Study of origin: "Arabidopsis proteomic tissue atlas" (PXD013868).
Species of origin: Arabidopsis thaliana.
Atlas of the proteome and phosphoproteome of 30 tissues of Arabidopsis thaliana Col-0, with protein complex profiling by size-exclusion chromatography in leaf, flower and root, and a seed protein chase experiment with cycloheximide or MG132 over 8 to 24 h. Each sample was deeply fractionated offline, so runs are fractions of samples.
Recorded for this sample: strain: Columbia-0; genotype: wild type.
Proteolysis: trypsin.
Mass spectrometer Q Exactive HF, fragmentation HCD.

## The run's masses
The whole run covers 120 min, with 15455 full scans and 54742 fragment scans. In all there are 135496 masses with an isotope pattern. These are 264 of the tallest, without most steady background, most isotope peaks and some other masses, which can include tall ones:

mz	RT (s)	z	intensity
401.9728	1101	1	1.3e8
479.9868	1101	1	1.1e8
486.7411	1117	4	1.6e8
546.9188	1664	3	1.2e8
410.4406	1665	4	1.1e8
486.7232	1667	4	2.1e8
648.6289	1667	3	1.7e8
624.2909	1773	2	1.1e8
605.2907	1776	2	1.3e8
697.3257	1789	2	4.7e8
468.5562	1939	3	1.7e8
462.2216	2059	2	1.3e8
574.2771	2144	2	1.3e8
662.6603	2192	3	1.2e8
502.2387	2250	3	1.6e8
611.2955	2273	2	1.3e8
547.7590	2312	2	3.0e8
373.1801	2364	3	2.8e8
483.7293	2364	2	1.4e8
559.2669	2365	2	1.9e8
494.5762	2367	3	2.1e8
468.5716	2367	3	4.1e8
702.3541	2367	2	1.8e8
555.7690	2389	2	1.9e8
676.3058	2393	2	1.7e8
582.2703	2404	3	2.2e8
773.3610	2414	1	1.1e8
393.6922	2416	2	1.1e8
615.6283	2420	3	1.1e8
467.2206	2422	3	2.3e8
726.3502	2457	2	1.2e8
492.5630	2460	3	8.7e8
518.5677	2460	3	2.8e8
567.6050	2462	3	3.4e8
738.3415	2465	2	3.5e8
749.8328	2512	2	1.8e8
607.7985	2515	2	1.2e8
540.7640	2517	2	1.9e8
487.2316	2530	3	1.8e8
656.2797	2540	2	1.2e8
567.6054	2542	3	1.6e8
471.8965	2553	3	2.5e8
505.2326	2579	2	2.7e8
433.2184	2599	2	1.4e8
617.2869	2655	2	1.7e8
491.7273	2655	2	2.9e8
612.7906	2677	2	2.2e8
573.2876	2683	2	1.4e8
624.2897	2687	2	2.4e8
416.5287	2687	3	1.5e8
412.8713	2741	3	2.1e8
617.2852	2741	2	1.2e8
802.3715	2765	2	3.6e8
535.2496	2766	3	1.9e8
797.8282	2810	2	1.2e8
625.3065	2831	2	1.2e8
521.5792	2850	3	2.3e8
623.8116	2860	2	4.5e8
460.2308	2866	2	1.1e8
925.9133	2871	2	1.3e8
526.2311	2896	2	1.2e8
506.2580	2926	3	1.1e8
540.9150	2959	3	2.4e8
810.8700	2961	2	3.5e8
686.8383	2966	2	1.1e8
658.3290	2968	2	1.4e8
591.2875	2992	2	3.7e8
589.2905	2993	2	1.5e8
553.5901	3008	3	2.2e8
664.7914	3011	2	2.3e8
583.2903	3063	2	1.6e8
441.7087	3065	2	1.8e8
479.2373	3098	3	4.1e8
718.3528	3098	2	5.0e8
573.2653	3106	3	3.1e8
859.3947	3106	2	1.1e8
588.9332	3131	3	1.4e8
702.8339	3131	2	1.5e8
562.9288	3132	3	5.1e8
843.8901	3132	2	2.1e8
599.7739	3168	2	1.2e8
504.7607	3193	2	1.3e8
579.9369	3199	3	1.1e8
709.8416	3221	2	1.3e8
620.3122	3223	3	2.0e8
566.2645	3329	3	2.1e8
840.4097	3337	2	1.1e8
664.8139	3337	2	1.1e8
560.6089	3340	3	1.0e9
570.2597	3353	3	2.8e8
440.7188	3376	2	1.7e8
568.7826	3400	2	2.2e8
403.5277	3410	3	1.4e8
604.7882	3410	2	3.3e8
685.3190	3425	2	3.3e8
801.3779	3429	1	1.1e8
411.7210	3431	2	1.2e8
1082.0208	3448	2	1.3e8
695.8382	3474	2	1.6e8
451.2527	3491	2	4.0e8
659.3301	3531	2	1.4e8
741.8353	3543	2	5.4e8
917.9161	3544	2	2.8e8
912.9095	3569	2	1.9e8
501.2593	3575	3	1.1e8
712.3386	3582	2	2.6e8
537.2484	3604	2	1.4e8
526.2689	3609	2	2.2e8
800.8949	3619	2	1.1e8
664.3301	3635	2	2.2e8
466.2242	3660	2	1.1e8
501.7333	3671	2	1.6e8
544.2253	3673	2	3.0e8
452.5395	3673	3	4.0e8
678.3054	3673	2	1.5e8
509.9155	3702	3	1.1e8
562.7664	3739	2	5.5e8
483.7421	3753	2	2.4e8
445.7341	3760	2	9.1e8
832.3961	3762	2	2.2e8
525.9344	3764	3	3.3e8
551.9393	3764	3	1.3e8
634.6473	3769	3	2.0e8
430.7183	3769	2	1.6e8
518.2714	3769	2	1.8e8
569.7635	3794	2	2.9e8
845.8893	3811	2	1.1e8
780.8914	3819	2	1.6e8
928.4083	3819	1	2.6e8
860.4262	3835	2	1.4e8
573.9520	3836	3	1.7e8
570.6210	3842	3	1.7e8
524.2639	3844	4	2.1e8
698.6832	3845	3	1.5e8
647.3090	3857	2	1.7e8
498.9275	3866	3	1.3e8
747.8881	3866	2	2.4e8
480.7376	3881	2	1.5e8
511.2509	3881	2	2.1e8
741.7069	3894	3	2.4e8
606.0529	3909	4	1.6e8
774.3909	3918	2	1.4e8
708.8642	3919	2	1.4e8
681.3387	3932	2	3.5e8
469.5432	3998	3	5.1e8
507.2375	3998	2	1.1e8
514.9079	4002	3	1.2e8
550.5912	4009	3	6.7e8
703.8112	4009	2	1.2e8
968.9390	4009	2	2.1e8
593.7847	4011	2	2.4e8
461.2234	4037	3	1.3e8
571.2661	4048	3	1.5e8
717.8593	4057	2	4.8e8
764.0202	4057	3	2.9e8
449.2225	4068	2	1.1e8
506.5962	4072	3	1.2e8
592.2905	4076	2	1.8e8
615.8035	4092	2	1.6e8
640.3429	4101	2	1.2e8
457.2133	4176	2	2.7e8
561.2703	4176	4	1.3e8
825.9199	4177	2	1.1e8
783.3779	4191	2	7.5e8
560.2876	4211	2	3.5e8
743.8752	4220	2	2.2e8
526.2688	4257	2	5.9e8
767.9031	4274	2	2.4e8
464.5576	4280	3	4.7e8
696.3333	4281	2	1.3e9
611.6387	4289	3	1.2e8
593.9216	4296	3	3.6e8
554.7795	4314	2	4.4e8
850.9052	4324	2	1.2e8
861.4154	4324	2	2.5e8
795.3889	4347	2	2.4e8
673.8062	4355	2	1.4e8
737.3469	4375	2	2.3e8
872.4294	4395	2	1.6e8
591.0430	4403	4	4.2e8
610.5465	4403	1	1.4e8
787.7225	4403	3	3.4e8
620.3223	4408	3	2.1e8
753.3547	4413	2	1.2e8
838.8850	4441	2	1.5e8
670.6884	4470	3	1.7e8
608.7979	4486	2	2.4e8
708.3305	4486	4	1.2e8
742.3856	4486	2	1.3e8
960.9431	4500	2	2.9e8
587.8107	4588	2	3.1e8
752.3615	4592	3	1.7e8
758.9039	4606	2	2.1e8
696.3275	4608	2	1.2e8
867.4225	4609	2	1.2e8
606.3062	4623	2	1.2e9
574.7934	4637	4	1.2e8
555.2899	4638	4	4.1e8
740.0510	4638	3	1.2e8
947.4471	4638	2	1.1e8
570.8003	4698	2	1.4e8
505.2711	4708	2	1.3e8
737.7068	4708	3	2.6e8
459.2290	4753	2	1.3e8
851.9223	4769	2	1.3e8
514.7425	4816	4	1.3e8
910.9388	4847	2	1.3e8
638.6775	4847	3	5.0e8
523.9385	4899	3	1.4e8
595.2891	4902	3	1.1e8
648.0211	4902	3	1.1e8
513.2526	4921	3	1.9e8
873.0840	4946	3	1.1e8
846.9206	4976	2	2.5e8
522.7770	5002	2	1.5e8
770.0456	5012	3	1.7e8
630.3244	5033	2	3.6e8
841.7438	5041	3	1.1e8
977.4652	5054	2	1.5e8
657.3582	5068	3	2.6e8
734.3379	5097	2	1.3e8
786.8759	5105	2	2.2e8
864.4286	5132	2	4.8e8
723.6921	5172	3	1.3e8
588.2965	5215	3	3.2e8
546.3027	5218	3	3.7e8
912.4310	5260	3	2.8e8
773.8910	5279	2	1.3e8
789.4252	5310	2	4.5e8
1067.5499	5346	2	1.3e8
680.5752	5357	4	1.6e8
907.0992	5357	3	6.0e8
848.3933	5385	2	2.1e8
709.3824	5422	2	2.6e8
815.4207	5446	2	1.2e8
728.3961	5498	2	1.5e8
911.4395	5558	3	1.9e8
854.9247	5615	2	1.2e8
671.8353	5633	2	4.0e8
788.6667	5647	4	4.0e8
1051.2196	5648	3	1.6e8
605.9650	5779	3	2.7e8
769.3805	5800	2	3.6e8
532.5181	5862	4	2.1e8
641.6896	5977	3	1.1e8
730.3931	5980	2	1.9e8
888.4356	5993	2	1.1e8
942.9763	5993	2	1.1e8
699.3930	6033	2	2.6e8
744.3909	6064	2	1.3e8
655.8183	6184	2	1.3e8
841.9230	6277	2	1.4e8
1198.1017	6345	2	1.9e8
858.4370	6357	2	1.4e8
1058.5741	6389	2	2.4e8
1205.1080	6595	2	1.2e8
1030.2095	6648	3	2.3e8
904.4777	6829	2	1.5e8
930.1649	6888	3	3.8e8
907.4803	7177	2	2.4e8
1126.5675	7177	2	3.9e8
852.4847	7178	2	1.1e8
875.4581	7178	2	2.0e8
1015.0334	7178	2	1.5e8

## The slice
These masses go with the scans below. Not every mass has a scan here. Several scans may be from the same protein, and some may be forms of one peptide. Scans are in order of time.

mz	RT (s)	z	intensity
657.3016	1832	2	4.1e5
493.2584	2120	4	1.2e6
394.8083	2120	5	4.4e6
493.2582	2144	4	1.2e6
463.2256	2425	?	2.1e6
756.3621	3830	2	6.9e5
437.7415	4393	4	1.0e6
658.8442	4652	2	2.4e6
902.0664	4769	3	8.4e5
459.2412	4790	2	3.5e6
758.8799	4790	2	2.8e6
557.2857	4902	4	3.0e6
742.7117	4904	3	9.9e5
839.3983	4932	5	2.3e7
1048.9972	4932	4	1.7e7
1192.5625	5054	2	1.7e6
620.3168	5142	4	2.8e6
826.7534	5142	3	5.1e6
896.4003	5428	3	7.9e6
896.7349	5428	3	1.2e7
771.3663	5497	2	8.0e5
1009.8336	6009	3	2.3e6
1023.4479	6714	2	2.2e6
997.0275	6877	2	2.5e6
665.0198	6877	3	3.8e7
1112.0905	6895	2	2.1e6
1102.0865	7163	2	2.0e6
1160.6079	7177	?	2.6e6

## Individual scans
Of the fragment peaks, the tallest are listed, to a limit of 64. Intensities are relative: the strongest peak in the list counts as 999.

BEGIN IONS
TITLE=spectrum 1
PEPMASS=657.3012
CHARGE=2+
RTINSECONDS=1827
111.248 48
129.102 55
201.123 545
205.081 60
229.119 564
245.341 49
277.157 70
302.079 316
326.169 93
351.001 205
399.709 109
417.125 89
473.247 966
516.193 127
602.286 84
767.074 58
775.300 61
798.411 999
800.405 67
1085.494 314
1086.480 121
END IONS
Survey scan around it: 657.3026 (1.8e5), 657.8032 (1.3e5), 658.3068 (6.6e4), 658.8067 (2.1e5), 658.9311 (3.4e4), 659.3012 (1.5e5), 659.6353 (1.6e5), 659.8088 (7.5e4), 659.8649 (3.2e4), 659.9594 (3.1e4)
Best hit: VEDGDPVEPGSGR, 90%
From: Protein SOSEKI 2 (SOK2, Q9LX14)
Peak annotations: y5 (473.247), y6 (602.286), y8 (798.411), y8^2+ (399.709), y11 (1085.494), b2 (229.119), b5 (516.193), a2 (201.123), internal-PVE (326.169), internal-EDGD (417.125)

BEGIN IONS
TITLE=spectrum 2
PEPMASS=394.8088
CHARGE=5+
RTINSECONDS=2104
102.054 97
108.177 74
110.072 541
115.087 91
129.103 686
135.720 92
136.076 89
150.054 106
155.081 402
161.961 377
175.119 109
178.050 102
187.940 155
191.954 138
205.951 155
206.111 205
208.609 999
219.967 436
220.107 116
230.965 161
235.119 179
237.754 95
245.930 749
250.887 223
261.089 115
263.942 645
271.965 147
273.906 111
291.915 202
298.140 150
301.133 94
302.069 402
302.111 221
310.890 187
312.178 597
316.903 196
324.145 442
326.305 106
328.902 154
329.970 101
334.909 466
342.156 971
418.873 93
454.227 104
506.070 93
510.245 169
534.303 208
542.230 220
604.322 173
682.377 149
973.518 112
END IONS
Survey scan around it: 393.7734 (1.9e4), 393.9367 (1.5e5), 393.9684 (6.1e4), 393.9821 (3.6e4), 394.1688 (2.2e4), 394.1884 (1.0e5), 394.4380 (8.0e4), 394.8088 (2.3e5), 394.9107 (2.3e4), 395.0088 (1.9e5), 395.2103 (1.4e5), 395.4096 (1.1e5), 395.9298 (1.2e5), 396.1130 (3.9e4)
Best hit: HFGPAPGVPHSHSKPYVR, 90%
From: Large ribosomal subunit protein eL18y (RPL18B, P42791)
Peak annotations: y1 (175.119), y4 (534.303), y8 (973.518), y10^2+ (604.322), b3 (342.156), b4^2+ (220.107), b5 (510.245), b3-18 (324.145), imm H (110.072), imm Y (136.076)

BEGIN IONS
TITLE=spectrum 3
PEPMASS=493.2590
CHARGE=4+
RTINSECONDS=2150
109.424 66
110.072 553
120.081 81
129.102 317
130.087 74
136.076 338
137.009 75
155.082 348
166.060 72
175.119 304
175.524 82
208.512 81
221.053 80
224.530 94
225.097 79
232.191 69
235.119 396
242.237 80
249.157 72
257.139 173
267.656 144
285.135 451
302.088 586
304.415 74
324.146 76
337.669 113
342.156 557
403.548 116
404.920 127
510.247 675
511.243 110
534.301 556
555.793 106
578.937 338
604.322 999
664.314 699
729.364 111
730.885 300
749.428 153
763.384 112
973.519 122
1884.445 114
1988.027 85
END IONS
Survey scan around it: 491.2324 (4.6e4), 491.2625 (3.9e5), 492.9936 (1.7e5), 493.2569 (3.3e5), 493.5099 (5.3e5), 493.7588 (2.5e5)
The same neutral mass as scan 2, at another charge. Shared peaks include scan 2's b3, b5, y1, y4, y8 and y10^2+.
Best hit: HFGPAPGVPHSHSKPYVR, 99%
From: Large ribosomal subunit protein eL18y (RPL18B, P42791)
Peak annotations: y1 (175.119), y4 (534.301), y4^2+ (267.656), y6 (749.428), y8 (973.519), y9^2+ (555.793), y10^2+ (604.322), y13^2+ (730.885), b2 (285.135), b3 (342.156), b5 (510.247), b7 (664.314), b8 (763.384), b3-18 (324.146), a2 (257.139), internal-GP (155.082), internal-HS (225.097), internal-PH (235.119), imm H (110.072), imm F (120.081), imm Y (136.076)

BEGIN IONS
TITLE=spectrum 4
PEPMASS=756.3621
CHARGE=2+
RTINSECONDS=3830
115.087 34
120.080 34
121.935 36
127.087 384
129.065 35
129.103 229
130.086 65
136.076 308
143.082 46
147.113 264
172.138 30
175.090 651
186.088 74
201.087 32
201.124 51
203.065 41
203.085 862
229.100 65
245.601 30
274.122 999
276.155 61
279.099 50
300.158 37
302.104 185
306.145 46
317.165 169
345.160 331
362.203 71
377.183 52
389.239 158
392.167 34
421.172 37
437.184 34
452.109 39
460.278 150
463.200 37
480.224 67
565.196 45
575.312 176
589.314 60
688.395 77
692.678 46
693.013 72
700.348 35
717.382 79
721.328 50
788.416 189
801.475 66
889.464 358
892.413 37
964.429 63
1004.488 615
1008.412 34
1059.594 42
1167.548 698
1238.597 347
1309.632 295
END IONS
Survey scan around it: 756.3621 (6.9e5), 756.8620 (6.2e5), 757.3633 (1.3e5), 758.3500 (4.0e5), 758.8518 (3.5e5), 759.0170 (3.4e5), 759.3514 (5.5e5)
Best hit: AMAAYDTAQEALEK, 90%
From: Uncharacterized protein (Q9LV86)
Peak annotations: y1 (147.113), y2 (276.155), y3 (389.239), y4 (460.278), y5 (589.314), y6 (717.382), y7 (788.416), y8 (889.464), y9 (1004.488), y10 (1167.548), y11 (1238.597), y12 (1309.632), b2 (203.085), b3 (274.122), b4 (345.160), y1-18 (129.103), y1-17 (130.086), y6-17 (700.348), a2 (175.090), a4 (317.165), internal-AA-28 (115.087), internal-AA (143.082), internal-EA (201.087), internal-YD (279.099), internal-AAY (306.145), internal-AAYD (421.172), internal-MAAY (437.184), imm Y (136.076)

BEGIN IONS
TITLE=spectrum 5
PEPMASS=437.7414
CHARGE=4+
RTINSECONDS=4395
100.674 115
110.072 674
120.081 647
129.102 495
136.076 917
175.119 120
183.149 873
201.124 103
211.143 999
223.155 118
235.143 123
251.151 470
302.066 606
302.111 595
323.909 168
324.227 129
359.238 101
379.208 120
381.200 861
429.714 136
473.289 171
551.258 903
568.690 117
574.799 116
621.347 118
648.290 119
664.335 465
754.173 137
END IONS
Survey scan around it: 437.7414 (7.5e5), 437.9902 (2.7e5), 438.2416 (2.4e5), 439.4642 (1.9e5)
Best hit: IHLHVYIDHFNLAR, 90%
From: Uncharacterized protein (C24_LOCUS21916, A0A5S9Y467)
Peak annotations: y1 (175.119), y3 (359.238), y4 (473.289), y6^2+ (379.208), y9^2+ (574.799), b2 (251.151), a2 (223.155), imm H (110.072), imm F (120.081), imm Y (136.076)

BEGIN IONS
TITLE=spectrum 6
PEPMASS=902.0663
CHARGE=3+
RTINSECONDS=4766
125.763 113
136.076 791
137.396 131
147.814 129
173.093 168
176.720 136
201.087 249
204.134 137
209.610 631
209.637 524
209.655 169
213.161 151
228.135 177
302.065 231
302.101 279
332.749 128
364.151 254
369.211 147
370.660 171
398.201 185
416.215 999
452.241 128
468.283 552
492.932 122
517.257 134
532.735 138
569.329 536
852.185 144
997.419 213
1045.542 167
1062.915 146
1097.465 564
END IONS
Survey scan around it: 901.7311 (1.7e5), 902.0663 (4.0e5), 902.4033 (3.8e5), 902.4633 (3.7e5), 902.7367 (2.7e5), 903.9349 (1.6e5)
Best hit: EAYLNM(+15.99)FSGHNLNVTC(+57.02)GDFTPDGK as its M+1 isotope, 85%
From: Leucine-rich repeat and WD repeat-containing protein 1 (AT9943_LOCUS5251, A0A7G2E253)
Peak annotations: y2 (204.134), y4 (416.215), y5 (517.257), y10 (1097.465), b2 (201.087), b3 (364.151), y4-18 (398.201), a2 (173.093), imm Y (136.076)

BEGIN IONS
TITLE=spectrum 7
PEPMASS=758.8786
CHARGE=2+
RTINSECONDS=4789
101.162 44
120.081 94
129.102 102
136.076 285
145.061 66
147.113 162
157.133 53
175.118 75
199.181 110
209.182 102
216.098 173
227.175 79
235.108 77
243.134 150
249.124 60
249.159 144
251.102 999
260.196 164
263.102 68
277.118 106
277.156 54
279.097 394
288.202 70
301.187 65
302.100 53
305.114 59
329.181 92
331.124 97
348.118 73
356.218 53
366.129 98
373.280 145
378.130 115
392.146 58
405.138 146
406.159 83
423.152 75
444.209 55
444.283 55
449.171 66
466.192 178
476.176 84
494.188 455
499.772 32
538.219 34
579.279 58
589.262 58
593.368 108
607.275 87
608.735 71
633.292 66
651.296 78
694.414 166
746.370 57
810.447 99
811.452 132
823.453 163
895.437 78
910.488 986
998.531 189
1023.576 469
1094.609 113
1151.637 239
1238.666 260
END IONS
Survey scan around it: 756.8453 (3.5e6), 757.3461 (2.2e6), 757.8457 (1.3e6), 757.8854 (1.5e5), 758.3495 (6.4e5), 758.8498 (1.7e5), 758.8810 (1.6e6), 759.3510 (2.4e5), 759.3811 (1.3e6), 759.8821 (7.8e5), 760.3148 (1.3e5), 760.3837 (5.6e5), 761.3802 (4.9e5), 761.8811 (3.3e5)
Best hit: DYSGAISETGYILK, 99%
From: DnaJ protein P58IPK homolog (P58IPK, Q9LYW9)
Peak annotations: y1 (147.113), y2 (260.196), y3 (373.280), y5 (593.368), y6 (694.414), y7 (823.453), y8 (910.488), y9 (1023.576), y10 (1094.609), y11 (1151.637), y12 (1238.666), b2 (279.097), b3 (366.129), b4 (423.152), b5 (494.188), b6 (607.275), y1-18 (129.102), b3-18 (348.118), b4-18 (405.138), b5-18 (476.176), b6-18 (589.262), a2 (251.102), a5 (466.192), a6 (579.279), internal-SG (145.061), internal-IL-28 (199.181), internal-SGA (216.098), internal-IL (227.175), internal-YI-28 (249.159), internal-YI (277.156), internal-SGAI (329.181), imm Y (136.076)

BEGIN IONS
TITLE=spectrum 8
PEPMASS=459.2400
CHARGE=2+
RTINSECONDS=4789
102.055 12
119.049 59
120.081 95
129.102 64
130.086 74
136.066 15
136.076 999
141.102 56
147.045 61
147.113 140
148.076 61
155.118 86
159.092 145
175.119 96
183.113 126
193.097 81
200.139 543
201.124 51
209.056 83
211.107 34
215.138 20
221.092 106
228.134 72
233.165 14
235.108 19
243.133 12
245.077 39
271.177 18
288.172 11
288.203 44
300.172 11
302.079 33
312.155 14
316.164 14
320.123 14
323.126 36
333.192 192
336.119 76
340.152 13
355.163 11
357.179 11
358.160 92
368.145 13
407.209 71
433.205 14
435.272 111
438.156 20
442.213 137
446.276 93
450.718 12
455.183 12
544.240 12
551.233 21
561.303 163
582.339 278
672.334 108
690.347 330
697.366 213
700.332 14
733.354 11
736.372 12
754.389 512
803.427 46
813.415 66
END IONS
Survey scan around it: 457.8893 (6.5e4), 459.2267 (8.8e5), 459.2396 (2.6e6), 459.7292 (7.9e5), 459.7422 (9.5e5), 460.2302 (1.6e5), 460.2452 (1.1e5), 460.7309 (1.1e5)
Best hit: NLEDLWK, 99%
From: Uncharacterized protein (Q9LV86)
Peak annotations: y1 (147.113), y2 (333.192), y3 (446.276), y4 (561.303), y5 (690.347), y6 (803.427), b2 (228.134), b3 (357.179), y1-18 (129.102), y1-17 (130.086), y2-17 (316.164), y5-18 (672.334), b2-17 (211.107), b3-17 (340.152), a2 (200.139), internal-LED (358.160), internal-EDLW (544.240), imm E (102.055), imm W (159.092)
Another precursor seems to contribute: YGDFFLR (2+, m/z 459.23): y1 (175.119), b2 (221.092), y2 (288.203), b3 (336.119), y3 (435.272), y4 (582.339), y5 (697.366), y6 (754.389)

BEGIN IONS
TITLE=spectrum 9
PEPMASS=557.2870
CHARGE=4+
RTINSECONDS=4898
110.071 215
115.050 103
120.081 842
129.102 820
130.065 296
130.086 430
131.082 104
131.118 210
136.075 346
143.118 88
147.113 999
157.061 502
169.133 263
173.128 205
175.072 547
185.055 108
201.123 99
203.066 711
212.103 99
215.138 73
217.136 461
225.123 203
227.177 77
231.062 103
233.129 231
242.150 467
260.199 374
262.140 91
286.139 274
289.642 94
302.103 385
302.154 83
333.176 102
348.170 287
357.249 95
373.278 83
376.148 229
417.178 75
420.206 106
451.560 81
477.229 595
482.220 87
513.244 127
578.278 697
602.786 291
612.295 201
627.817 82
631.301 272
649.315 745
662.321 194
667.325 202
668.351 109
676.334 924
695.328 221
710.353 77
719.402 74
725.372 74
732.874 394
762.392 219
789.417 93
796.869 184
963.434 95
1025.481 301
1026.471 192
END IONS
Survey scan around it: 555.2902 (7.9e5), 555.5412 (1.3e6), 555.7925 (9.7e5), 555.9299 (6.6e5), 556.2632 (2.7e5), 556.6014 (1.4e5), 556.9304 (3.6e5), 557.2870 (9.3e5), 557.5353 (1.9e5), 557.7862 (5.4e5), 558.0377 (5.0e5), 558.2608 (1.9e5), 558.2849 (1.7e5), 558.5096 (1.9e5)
Best hit: IQSLDFHPHEFLLATGSADK, 99%
From: Katanin p80 WD40 repeat-containing subunit B1 homolog KTN80.3 (KTN80.3, F4KB17)
Peak annotations: y1 (147.113), y2 (262.140), y3 (333.176), y4 (420.206), y5 (477.229), y6 (578.278), y6^2+ (289.642), y7 (649.315), y8 (762.392), y18^3+ (662.321), b2 (242.150), b10^2+ (602.786), b11^2+ (676.334), b12^2+ (732.874), b13^2+ (789.417), y1-18 (129.102), y1-17 (130.086), y7-18 (631.301), b2-17 (225.123), b11-18^2+ (667.325), internal-SL-28 (173.128), internal-SL (201.123), internal-LL (227.177), internal-LDFH (513.244), imm H (110.071), imm F (120.081)

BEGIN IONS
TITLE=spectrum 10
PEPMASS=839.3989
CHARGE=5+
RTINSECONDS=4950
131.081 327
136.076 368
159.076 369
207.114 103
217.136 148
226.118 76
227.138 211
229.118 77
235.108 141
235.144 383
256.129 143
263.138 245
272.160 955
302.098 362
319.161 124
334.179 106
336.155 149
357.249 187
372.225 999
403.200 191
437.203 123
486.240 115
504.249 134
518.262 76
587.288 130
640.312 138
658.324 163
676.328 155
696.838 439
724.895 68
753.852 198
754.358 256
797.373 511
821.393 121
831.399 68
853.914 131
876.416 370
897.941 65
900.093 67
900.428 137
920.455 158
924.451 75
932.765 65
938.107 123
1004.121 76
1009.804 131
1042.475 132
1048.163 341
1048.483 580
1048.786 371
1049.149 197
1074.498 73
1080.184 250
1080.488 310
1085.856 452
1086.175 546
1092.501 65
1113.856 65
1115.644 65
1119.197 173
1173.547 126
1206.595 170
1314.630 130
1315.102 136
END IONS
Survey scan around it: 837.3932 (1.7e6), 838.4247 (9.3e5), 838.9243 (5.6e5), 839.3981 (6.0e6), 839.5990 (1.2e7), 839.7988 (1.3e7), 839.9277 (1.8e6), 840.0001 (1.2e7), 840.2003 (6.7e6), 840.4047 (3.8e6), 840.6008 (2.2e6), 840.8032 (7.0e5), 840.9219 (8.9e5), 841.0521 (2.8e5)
Best hit: SALMTTAYVLDNTNAPLHDAADNSLSNPYAHGSGHVDPQK, 90%
From: Subtilisin-like protease SBT1.8 (SBT1.8, Q9ZUF6)
Peak annotations: y3 (372.225), y9 (924.451), y13^2+ (696.838), y14^2+ (753.852), y15^2+ (797.373), y16^2+ (853.914), y25^3+ (876.416), y26^3+ (900.093), y27^3+ (938.107), y29^3+ (1009.804), b2 (159.076), b3 (272.160), b4 (403.200), b5 (504.249), b7 (676.328), y21-17^2+ (1074.498), b5-18 (486.240), b6-18 (587.288), b7-18 (658.324), b8-18 (821.393), b9-18 (920.455), a2 (131.081), internal-AY-28 (207.114), internal-PQ (226.118), internal-LD (229.118), internal-AY (235.108), internal-YV-28 (235.144), internal-YV (263.138), internal-TAY (336.155), internal-TTAY (437.203), imm Y (136.076), y14^2+ isotope (754.358), y26^3+ isotope (900.428)

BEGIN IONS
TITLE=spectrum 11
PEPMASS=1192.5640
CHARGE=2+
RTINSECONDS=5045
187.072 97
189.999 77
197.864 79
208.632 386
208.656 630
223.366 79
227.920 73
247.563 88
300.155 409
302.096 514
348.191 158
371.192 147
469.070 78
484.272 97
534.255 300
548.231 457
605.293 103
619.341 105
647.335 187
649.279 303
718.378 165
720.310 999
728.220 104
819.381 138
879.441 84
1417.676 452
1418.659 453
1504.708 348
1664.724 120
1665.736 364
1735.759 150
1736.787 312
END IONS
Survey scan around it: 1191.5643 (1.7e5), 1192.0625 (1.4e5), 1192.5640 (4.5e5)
Best hit: GELYALAC(+57.02)SPTDATLVATGGGDDK as its M+2 isotope, 90%
From: Leucine-rich repeat and WD repeat-containing protein 1 (AT9943_LOCUS5251, A0A7G2E253)
Peak annotations: y6 (548.231), y7 (649.279), y8 (720.310), y9 (819.381), y15 (1417.676), y16 (1504.708), y17 (1664.724), y18 (1735.759), b2 (187.072), b3 (300.155), b5 (534.255), b6 (647.335), b7 (718.378), a6 (619.341), internal-LYA (348.191), y17 isotope (1665.736)

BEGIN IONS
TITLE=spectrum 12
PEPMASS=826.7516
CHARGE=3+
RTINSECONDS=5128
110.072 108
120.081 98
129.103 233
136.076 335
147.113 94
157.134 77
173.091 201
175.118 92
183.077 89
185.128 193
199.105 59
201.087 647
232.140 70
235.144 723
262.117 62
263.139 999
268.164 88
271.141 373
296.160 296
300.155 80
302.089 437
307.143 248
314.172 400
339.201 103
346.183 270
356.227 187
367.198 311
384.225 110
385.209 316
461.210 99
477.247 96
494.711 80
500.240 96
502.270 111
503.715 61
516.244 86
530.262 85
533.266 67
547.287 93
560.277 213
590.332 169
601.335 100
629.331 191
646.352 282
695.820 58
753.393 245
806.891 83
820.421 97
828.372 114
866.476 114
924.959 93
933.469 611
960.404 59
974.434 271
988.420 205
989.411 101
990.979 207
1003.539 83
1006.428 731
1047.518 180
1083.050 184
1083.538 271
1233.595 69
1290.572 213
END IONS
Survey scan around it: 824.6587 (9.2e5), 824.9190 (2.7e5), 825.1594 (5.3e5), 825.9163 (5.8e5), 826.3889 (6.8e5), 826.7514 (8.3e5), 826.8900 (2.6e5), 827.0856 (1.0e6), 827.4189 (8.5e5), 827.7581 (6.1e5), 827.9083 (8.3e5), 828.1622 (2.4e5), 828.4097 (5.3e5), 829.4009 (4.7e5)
Best hit: EAIALDPEHTANNVHLYLGLC(+57.02)K, 99%
From: DnaJ protein P58IPK homolog (P58IPK, Q9LYW9)
Peak annotations: y1 (147.113), y2 (307.143), y4 (477.247), y5 (590.332), y6 (753.393), y7 (866.476), y8 (1003.539), y8^2+ (502.270), y14^2+ (820.421), y16^2+ (933.469), y17^2+ (990.979), y18^2+ (1047.518), y19^2+ (1083.050), b2 (201.087), b3 (314.172), b4 (385.209), b15^2+ (806.891), y1-18 (129.103), y16-17^2+ (924.959), b2-18 (183.077), b3-18 (296.160), b4-18 (367.198), b10-18^2+ (530.262), a2 (173.091), internal-AI-28 (157.134), internal-AI (185.128), internal-ALD (300.155), imm H (110.072), imm Y (136.076)

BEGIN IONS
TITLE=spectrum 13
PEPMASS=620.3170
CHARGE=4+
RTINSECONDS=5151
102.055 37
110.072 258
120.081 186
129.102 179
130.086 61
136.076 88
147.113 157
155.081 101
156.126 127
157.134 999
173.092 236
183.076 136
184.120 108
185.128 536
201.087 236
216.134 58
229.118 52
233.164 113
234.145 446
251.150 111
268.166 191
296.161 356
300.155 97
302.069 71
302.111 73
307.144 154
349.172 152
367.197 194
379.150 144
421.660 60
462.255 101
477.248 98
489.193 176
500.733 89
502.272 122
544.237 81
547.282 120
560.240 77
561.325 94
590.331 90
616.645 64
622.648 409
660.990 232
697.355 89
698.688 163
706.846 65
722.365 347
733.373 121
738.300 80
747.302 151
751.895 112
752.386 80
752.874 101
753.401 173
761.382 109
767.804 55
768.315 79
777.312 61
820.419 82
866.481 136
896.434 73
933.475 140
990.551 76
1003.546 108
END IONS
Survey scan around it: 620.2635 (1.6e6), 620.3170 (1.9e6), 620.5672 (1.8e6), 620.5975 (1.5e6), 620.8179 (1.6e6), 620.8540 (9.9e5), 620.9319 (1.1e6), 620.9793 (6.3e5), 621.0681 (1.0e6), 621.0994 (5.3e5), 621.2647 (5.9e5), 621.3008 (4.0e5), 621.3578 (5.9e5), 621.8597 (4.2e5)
Same neutral mass as scan 12, in a different charge state and at about the same time. Recurring here: that scan's y4, y5, y6, y7, y8, y8^2+, y14^2+ and y16^2+.
Best hit: EAIALDPEHTANNVHLYLGLC(+57.02)K, 99%
From: DnaJ protein P58IPK homolog (P58IPK, Q9LYW9)
Peak annotations: y1 (147.113), y2 (307.144), y4 (477.248), y5 (590.331), y6 (753.401), y7 (866.481), y8 (1003.546), y8^2+ (502.272), y13^2+ (751.895), y14^2+ (820.419), y14^3+ (547.282), y16^2+ (933.475), y16^3+ (622.648), y17^3+ (660.990), y18^3+ (698.688), y19^3+ (722.365), b2 (201.087), y1-18 (129.102), y1-17 (130.086), b2-18 (183.076), b3-18 (296.161), b4-18 (367.197), a1 (102.055), a2 (173.092), internal-AI-28 (157.134), internal-AI (185.128), internal-LD (229.118), internal-HL (251.150), internal-ALD (300.155), imm H (110.072), imm Y (136.076)

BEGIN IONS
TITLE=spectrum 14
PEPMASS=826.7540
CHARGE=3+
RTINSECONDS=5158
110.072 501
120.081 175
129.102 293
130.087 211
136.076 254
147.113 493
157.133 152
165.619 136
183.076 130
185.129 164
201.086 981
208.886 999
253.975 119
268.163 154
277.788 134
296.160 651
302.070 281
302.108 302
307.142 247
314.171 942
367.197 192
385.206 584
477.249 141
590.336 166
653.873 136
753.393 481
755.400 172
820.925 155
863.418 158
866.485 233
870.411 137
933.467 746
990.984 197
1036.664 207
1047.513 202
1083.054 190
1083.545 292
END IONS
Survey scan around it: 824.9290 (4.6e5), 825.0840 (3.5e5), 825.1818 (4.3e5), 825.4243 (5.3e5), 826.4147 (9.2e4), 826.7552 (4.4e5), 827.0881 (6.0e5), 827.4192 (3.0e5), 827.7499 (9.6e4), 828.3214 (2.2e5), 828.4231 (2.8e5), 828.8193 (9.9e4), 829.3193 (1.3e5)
Same neutral mass as scan 13, at another charge and at about the same time. The peaks in common include that scan's b2, y1, y2, y4, y5, y6, y7 and y16^2+.
Best hit: EAIALDPEHTANNVHLYLGLC(+57.02)K, 99%
From: DnaJ protein P58IPK homolog (P58IPK, Q9LYW9)
Peak annotations: y1 (147.113), y2 (307.142), y4 (477.249), y5 (590.336), y6 (753.393), y7 (866.485), y16^2+ (933.467), y17^2+ (990.984), y18^2+ (1047.513), y19^2+ (1083.054), b2 (201.086), b3 (314.171), b4 (385.206), b16^2+ (863.418), y1-18 (129.102), y1-17 (130.087), b2-18 (183.076), b3-18 (296.160), b4-18 (367.197), internal-AI-28 (157.133), internal-AI (185.129), imm H (110.072), imm Y (136.076)

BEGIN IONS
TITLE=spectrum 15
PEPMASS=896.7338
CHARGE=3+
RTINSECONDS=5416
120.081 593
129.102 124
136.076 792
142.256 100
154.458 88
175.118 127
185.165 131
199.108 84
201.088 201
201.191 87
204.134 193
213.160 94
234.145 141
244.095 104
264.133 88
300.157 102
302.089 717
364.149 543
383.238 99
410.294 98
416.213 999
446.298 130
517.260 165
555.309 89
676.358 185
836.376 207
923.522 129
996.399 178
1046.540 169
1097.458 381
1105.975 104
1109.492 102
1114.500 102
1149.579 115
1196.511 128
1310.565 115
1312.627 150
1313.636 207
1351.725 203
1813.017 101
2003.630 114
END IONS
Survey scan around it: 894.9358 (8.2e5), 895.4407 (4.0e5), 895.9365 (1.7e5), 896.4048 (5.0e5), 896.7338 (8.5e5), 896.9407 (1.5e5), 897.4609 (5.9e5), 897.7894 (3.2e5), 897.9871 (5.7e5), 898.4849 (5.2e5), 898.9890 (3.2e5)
Best hit: EAYLNMFSGHNLNVTC(+57.02)GDFTPDGK as its M+1 isotope, 90%
From: Leucine-rich repeat and WD repeat-containing protein 1 (AT9943_LOCUS5251, A0A7G2E253)
Peak annotations: y2 (204.134), y4 (416.213), y5 (517.260), y8 (836.376), y9 (996.399), y10 (1097.458), y11 (1196.511), y12 (1310.565), y20^2+ (1105.975), b2 (201.088), b3 (364.149), y1-18 (129.102), internal-TP (199.108), imm F (120.081), imm Y (136.076)

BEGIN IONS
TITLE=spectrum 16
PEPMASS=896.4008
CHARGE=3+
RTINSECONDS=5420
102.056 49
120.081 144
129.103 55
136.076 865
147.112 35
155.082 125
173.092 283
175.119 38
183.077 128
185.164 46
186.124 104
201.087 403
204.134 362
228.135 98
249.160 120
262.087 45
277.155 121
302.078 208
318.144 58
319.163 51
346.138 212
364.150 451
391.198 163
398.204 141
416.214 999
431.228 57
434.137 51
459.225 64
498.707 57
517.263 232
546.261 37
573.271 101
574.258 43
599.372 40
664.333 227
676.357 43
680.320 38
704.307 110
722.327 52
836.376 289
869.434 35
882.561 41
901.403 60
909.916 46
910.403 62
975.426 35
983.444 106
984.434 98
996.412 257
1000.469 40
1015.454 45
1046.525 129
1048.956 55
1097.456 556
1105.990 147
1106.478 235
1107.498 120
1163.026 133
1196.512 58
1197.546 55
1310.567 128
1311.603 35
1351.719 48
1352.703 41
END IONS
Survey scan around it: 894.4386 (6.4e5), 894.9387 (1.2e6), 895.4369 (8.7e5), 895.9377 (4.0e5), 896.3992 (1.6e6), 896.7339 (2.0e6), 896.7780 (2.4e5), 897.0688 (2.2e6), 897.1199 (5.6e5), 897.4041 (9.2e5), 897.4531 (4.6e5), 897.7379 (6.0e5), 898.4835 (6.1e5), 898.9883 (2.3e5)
Best hit: EAYLNMFSGHNLNVTC(+57.02)GDFTPDGK, 99%
From: Leucine-rich repeat and WD repeat-containing protein 1 (AT9943_LOCUS5251, A0A7G2E253)
Peak annotations: y1 (147.112), y2 (204.134), y3 (319.163), y4 (416.214), y5 (517.263), y6 (664.333), y8 (836.376), y9 (996.412), y9^2+ (498.707), y10 (1097.456), y11 (1196.512), y12 (1310.567), y17^2+ (909.916), y18^2+ (983.444), y19^2+ (1048.956), y20^2+ (1105.990), b2 (201.087), b3 (364.150), b6 (722.327), y1-18 (129.103), y2-18 (186.124), y4-18 (398.204), y17-17^2+ (901.403), b2-18 (183.077), b3-18 (346.138), b4-18 (459.225), b5-18 (573.271), b5-17 (574.258), b6-18 (704.307), b12-18^2+ (680.320), a1 (102.056), a2 (173.092), internal-LN (228.135), internal-YL-28 (249.160), internal-TC(+57.02) (262.087), internal-YL (277.155), internal-YLN (391.198), internal-TC(+57.02)GD (434.137), imm F (120.081), imm Y (136.076)

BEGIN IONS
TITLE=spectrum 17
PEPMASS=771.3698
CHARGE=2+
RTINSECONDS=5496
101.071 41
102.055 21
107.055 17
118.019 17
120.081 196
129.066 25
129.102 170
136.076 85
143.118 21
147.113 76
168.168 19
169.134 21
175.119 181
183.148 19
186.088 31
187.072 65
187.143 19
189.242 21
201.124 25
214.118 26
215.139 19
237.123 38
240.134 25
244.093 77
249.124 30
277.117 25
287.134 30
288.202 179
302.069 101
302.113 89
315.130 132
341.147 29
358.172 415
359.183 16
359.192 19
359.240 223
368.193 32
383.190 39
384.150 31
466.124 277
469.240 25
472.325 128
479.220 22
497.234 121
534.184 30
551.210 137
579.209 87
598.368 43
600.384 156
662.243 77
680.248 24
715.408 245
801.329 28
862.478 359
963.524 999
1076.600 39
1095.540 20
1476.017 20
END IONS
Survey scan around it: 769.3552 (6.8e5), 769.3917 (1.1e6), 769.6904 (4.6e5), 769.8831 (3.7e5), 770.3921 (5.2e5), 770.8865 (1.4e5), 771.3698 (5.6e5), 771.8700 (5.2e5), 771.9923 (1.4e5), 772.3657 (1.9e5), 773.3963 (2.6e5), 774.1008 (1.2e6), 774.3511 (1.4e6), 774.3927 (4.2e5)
Best hit: AGGEC(+47.98)LTFDQLALR, 90%
From: Large ribosomal subunit protein eL18y (RPL18B, P42791) (or a close relative)
Peak annotations: y1 (175.119), y2 (288.202), y3 (359.240), y4 (472.325), y5 (600.384), y6 (715.408), y7 (862.478), y8 (963.524), y9 (1076.600), b2 (129.066), b3 (186.088), b4 (315.130), b5 (466.124), b6 (579.209), b7 (680.248), b7-18 (662.243), a2 (101.071), a4 (287.134), a6 (551.210), internal-GE (187.072), internal-LT-28 (187.143), internal-LT (215.139), internal-DQ (244.093), internal-TF (249.124), imm E (102.055), imm F (120.081)

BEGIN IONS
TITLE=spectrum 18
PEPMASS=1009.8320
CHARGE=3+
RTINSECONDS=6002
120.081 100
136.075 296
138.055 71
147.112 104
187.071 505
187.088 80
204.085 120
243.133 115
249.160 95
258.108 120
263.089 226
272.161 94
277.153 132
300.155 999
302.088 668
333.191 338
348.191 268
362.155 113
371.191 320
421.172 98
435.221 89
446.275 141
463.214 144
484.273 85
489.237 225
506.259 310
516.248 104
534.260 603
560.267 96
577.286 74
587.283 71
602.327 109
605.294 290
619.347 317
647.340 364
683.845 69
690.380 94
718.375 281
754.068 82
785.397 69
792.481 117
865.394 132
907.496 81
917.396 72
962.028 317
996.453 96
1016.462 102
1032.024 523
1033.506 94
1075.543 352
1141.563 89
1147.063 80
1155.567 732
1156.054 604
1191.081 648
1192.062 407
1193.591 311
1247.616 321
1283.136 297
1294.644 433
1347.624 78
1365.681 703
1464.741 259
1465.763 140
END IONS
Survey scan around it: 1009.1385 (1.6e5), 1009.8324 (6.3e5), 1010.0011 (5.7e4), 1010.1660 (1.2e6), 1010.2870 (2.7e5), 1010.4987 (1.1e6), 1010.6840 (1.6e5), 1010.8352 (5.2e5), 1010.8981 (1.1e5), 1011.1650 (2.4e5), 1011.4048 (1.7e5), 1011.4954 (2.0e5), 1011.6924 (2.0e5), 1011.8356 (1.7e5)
Best hit: GELYALAC(+57.02)SPTDATLVATGGGDDKAFLWK, 99%
From: Leucine-rich repeat and WD repeat-containing protein 1 (AT9943_LOCUS5251, A0A7G2E253)
Peak annotations: y1 (147.112), y2 (333.191), y3 (446.275), y6 (792.481), y7 (907.496), y11 (1193.591), y12 (1294.644), y13 (1365.681), y14 (1464.741), y20^2+ (1032.024), y21^2+ (1075.543), y22^2+ (1155.567), y23^2+ (1191.081), y24^2+ (1247.616), y25^2+ (1283.136), b2 (187.071), b3 (300.155), b4 (463.214), b5 (534.260), b6 (647.340), b7 (718.375), b5-18 (516.248), a3 (272.161), a4 (435.221), a5 (506.259), a6 (619.347), a7 (690.380), internal-EL (243.133), internal-LY-28 (249.160), internal-LY (277.153), internal-LYA (348.191), imm F (120.081), imm Y (136.075)

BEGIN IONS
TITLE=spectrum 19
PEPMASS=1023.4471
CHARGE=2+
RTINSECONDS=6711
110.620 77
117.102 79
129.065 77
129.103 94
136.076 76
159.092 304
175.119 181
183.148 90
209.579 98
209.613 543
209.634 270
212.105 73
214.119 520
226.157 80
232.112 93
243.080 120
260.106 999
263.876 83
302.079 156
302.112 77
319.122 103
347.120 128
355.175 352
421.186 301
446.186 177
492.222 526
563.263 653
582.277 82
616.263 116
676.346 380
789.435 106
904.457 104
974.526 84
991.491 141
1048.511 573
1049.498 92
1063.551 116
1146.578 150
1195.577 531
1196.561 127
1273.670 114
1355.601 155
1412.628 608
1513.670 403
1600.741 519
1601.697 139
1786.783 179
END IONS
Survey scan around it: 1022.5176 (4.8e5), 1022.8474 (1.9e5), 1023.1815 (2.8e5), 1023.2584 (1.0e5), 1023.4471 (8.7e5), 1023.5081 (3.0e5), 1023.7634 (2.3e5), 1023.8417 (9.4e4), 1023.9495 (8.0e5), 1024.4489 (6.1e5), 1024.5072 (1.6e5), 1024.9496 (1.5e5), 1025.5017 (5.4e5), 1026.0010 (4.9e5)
Best hit: VC(+57.02)WSTGC(+57.02)FGSDILAAMDR, 99%
From: Subtilisin-like protease SBT1.8 (SBT1.8, Q9ZUF6)
Peak annotations: y1 (175.119), y3 (421.186), y4 (492.222), y5 (563.263), y6 (676.346), y7 (789.435), y8 (904.457), y9 (991.491), y10 (1048.511), y11 (1195.577), y12 (1355.601), y13 (1412.628), y14 (1513.670), y16 (1786.783), b2 (260.106), b3 (446.186), b5-18 (616.263), a2 (232.112), internal-C(+57.02)W-28 (319.122), internal-C(+57.02)W (347.120), imm W (159.092)

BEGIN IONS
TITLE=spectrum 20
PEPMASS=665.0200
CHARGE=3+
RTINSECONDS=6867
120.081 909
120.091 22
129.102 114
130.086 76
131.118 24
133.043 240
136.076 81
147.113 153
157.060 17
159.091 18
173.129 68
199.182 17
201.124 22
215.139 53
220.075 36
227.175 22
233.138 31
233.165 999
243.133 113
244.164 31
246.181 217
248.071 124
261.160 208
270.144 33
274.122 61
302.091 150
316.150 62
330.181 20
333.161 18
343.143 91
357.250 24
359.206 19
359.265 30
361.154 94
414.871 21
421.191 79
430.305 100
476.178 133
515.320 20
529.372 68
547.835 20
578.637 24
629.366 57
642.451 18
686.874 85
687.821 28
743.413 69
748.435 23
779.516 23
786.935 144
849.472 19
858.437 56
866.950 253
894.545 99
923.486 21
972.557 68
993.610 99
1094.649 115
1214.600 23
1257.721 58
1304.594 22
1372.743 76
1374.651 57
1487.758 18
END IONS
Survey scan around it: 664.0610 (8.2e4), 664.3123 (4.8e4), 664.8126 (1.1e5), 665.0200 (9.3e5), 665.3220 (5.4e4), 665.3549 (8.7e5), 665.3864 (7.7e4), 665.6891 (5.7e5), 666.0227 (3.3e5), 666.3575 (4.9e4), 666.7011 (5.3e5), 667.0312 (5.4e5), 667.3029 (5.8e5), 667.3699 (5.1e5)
Best hit: FLC(+57.02)SLDYTVDHIVAIVK, 99%
From: Subtilisin-like protease SBT1.8 (SBT1.8, Q9ZUF6)
Peak annotations: y1 (147.113), y2 (246.181), y3 (359.265), y4 (430.305), y5 (529.372), y6 (642.451), y7 (779.516), y8 (894.545), y9 (993.610), y10 (1094.649), y10^2+ (547.835), y11 (1257.721), y11^2+ (629.366), y12 (1372.743), y12^2+ (686.874), y13^2+ (743.413), y14^2+ (786.935), y15^2+ (866.950), y16^2+ (923.486), b2 (261.160), b3 (421.191), y1-18 (129.102), y1-17 (130.086), y15-17^2+ (858.437), a2 (233.165), internal-SL-28 (173.129), internal-SL (201.124), internal-C(+57.02)S-28 (220.075), internal-C(+57.02)S (248.071), internal-LC(+57.02) (274.122), internal-SLD (316.150), internal-LC(+57.02)S-18 (343.143), internal-LC(+57.02)S (361.154), internal-C(+57.02)SLD (476.178), imm F (120.081), imm C(cam) (133.043), imm Y (136.076)

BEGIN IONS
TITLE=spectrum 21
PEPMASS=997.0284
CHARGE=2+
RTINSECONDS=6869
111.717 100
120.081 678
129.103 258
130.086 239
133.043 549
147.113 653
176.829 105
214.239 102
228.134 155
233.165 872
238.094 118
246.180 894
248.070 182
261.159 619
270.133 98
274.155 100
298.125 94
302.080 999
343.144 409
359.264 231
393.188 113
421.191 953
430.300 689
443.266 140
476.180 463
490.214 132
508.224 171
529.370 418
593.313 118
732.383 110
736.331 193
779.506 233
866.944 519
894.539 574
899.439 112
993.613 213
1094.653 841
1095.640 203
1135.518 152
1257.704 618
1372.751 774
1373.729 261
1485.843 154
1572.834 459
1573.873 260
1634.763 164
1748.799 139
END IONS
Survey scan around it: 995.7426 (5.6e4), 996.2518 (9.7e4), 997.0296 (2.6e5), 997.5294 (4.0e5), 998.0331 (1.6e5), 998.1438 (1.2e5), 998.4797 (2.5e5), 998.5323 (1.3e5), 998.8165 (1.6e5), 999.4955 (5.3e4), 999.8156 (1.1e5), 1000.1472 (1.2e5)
The same neutral mass as scan 20, in a different charge state and at about the same time. Recurring here: scan 20's y5, y7, y8, y9, y10, y11, y12 and y15^2+.
Best hit: FLC(+57.02)SLDYTVDHIVAIVK, 99%
From: Subtilisin-like protease SBT1.8 (SBT1.8, Q9ZUF6)
Peak annotations: y1 (147.113), y2 (246.180), y3 (359.264), y4 (430.300), y5 (529.370), y7 (779.506), y8 (894.539), y9 (993.613), y10 (1094.653), y11 (1257.704), y12 (1372.751), y13 (1485.843), y14 (1572.834), y15^2+ (866.944), b2 (261.159), b3 (421.191), b4 (508.224), b6 (736.331), b14 (1634.763), y1-18 (129.103), y1-17 (130.086), b4-18 (490.214), a2 (233.165), a3 (393.188), internal-C(+57.02)S (248.070), internal-C(+57.02)SLD (476.180), imm F (120.081), imm C(cam) (133.043)

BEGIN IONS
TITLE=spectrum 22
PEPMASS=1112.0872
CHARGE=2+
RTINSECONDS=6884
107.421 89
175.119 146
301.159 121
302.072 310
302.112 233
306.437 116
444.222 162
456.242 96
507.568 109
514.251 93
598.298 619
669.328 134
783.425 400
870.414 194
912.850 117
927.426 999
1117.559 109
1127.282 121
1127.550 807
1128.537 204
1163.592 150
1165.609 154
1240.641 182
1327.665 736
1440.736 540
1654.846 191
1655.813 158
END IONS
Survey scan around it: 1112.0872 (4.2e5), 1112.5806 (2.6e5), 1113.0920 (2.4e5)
Best hit: AILDGVDVLSLSLGGGSAPYYR, 90%
From: Subtilisin-like protease SBT1.8 (SBT1.8, Q9ZUF6)
Peak annotations: y1 (175.119), y4 (598.298), y5 (669.328), y8 (870.414), y9 (927.426), y11 (1127.550), y12 (1240.641), y13 (1327.665), y14 (1440.736), y16 (1654.846), b8 (783.425)

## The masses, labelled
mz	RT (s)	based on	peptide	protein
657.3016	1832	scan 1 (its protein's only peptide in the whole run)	VEDGDPVEPGSGR	SOK2 (rests on one peptide)
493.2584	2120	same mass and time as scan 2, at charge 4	HFGPAPGVPHSHSKPYVR	RPL18B
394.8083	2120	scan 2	HFGPAPGVPHSHSKPYVR	RPL18B
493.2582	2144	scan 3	HFGPAPGVPHSHSKPYVR	RPL18B
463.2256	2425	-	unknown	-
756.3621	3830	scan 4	AMAAYDTAQEALEK	Uncharacterized protein (Q9LV86)
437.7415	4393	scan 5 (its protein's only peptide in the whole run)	IHLHVYIDHFNLAR	Uncharacterized protein (A0A5S9Y467) (rests on one peptide)
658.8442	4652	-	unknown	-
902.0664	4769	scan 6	EAYLNM(+15.99)FSGHNLNVTC(+57.02)GDFTPDGK as its M+1 isotope	Leucine-rich repeat and WD repeat-containing protein 1 (A0A7G2E253)
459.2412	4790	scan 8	NLEDLWK	Uncharacterized protein (Q9LV86)
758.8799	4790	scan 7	DYSGAISETGYILK	P58IPK
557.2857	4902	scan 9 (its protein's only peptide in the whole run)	IQSLDFHPHEFLLATGSADK	KTN80.3 (rests on one peptide)
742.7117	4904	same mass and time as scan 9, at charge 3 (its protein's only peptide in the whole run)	IQSLDFHPHEFLLATGSADK	KTN80.3 (rests on one peptide)
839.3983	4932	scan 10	SALMTTAYVLDNTNAPLHDAADNSLSNPYAHGSGHVDPQK	SBT1.8
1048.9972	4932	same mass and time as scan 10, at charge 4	SALMTTAYVLDNTNAPLHDAADNSLSNPYAHGSGHVDPQK	SBT1.8
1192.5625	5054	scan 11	GELYALAC(+57.02)SPTDATLVATGGGDDK as its M+2 isotope	Leucine-rich repeat and WD repeat-containing protein 1 (A0A7G2E253)
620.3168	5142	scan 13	EAIALDPEHTANNVHLYLGLC(+57.02)K	P58IPK
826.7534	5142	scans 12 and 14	EAIALDPEHTANNVHLYLGLC(+57.02)K	P58IPK
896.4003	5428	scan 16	EAYLNMFSGHNLNVTC(+57.02)GDFTPDGK	Leucine-rich repeat and WD repeat-containing protein 1 (A0A7G2E253)
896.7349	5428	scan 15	EAYLNMFSGHNLNVTC(+57.02)GDFTPDGK as its M+1 isotope	Leucine-rich repeat and WD repeat-containing protein 1 (A0A7G2E253)
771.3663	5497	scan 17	AGGEC(+47.98)LTFDQLALR	RPL18B (or a close relative)
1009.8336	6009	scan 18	GELYALAC(+57.02)SPTDATLVATGGGDDKAFLWK	Leucine-rich repeat and WD repeat-containing protein 1 (A0A7G2E253)
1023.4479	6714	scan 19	VC(+57.02)WSTGC(+57.02)FGSDILAAMDR	SBT1.8
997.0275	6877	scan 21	FLC(+57.02)SLDYTVDHIVAIVK	SBT1.8
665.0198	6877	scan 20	FLC(+57.02)SLDYTVDHIVAIVK	SBT1.8
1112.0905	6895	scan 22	AILDGVDVLSLSLGGGSAPYYR	SBT1.8
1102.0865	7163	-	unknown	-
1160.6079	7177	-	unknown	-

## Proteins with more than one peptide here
- Scans 2, 3 and 17: 2 peptides of Large ribosomal subunit protein eL18y (RPL18B, P42791). These scans cover residues 115-128 and 150-167 of its 187 residues. 1 of the peptides could also come from a close relative.
- Scans 4 and 8: 2 peptides of Uncharacterized protein (Q9LV86). These scans cover residues 185-191 and 409-422 of its 487 residues.
- Scans 6, 11, 15, 16 and 18: 3 peptides of Leucine-rich repeat and WD repeat-containing protein 1 (AT9943_LOCUS5251, A0A7G2E253). These scans cover residues 654-682 and 770-793 of its 990 residues.
- Scans 7, 12, 13 and 14: 2 peptides of DnaJ protein P58IPK homolog (P58IPK, Q9LYW9). These scans cover residues 180-193 and 270-291 of its 482 residues.
- Scans 10, 19, 20, 21 and 22: 4 peptides of Subtilisin-like protease SBT1.8 (SBT1.8, Q9ZUF6). These scans cover residues 248-287, 563-602 and 620-636 of its 754 residues.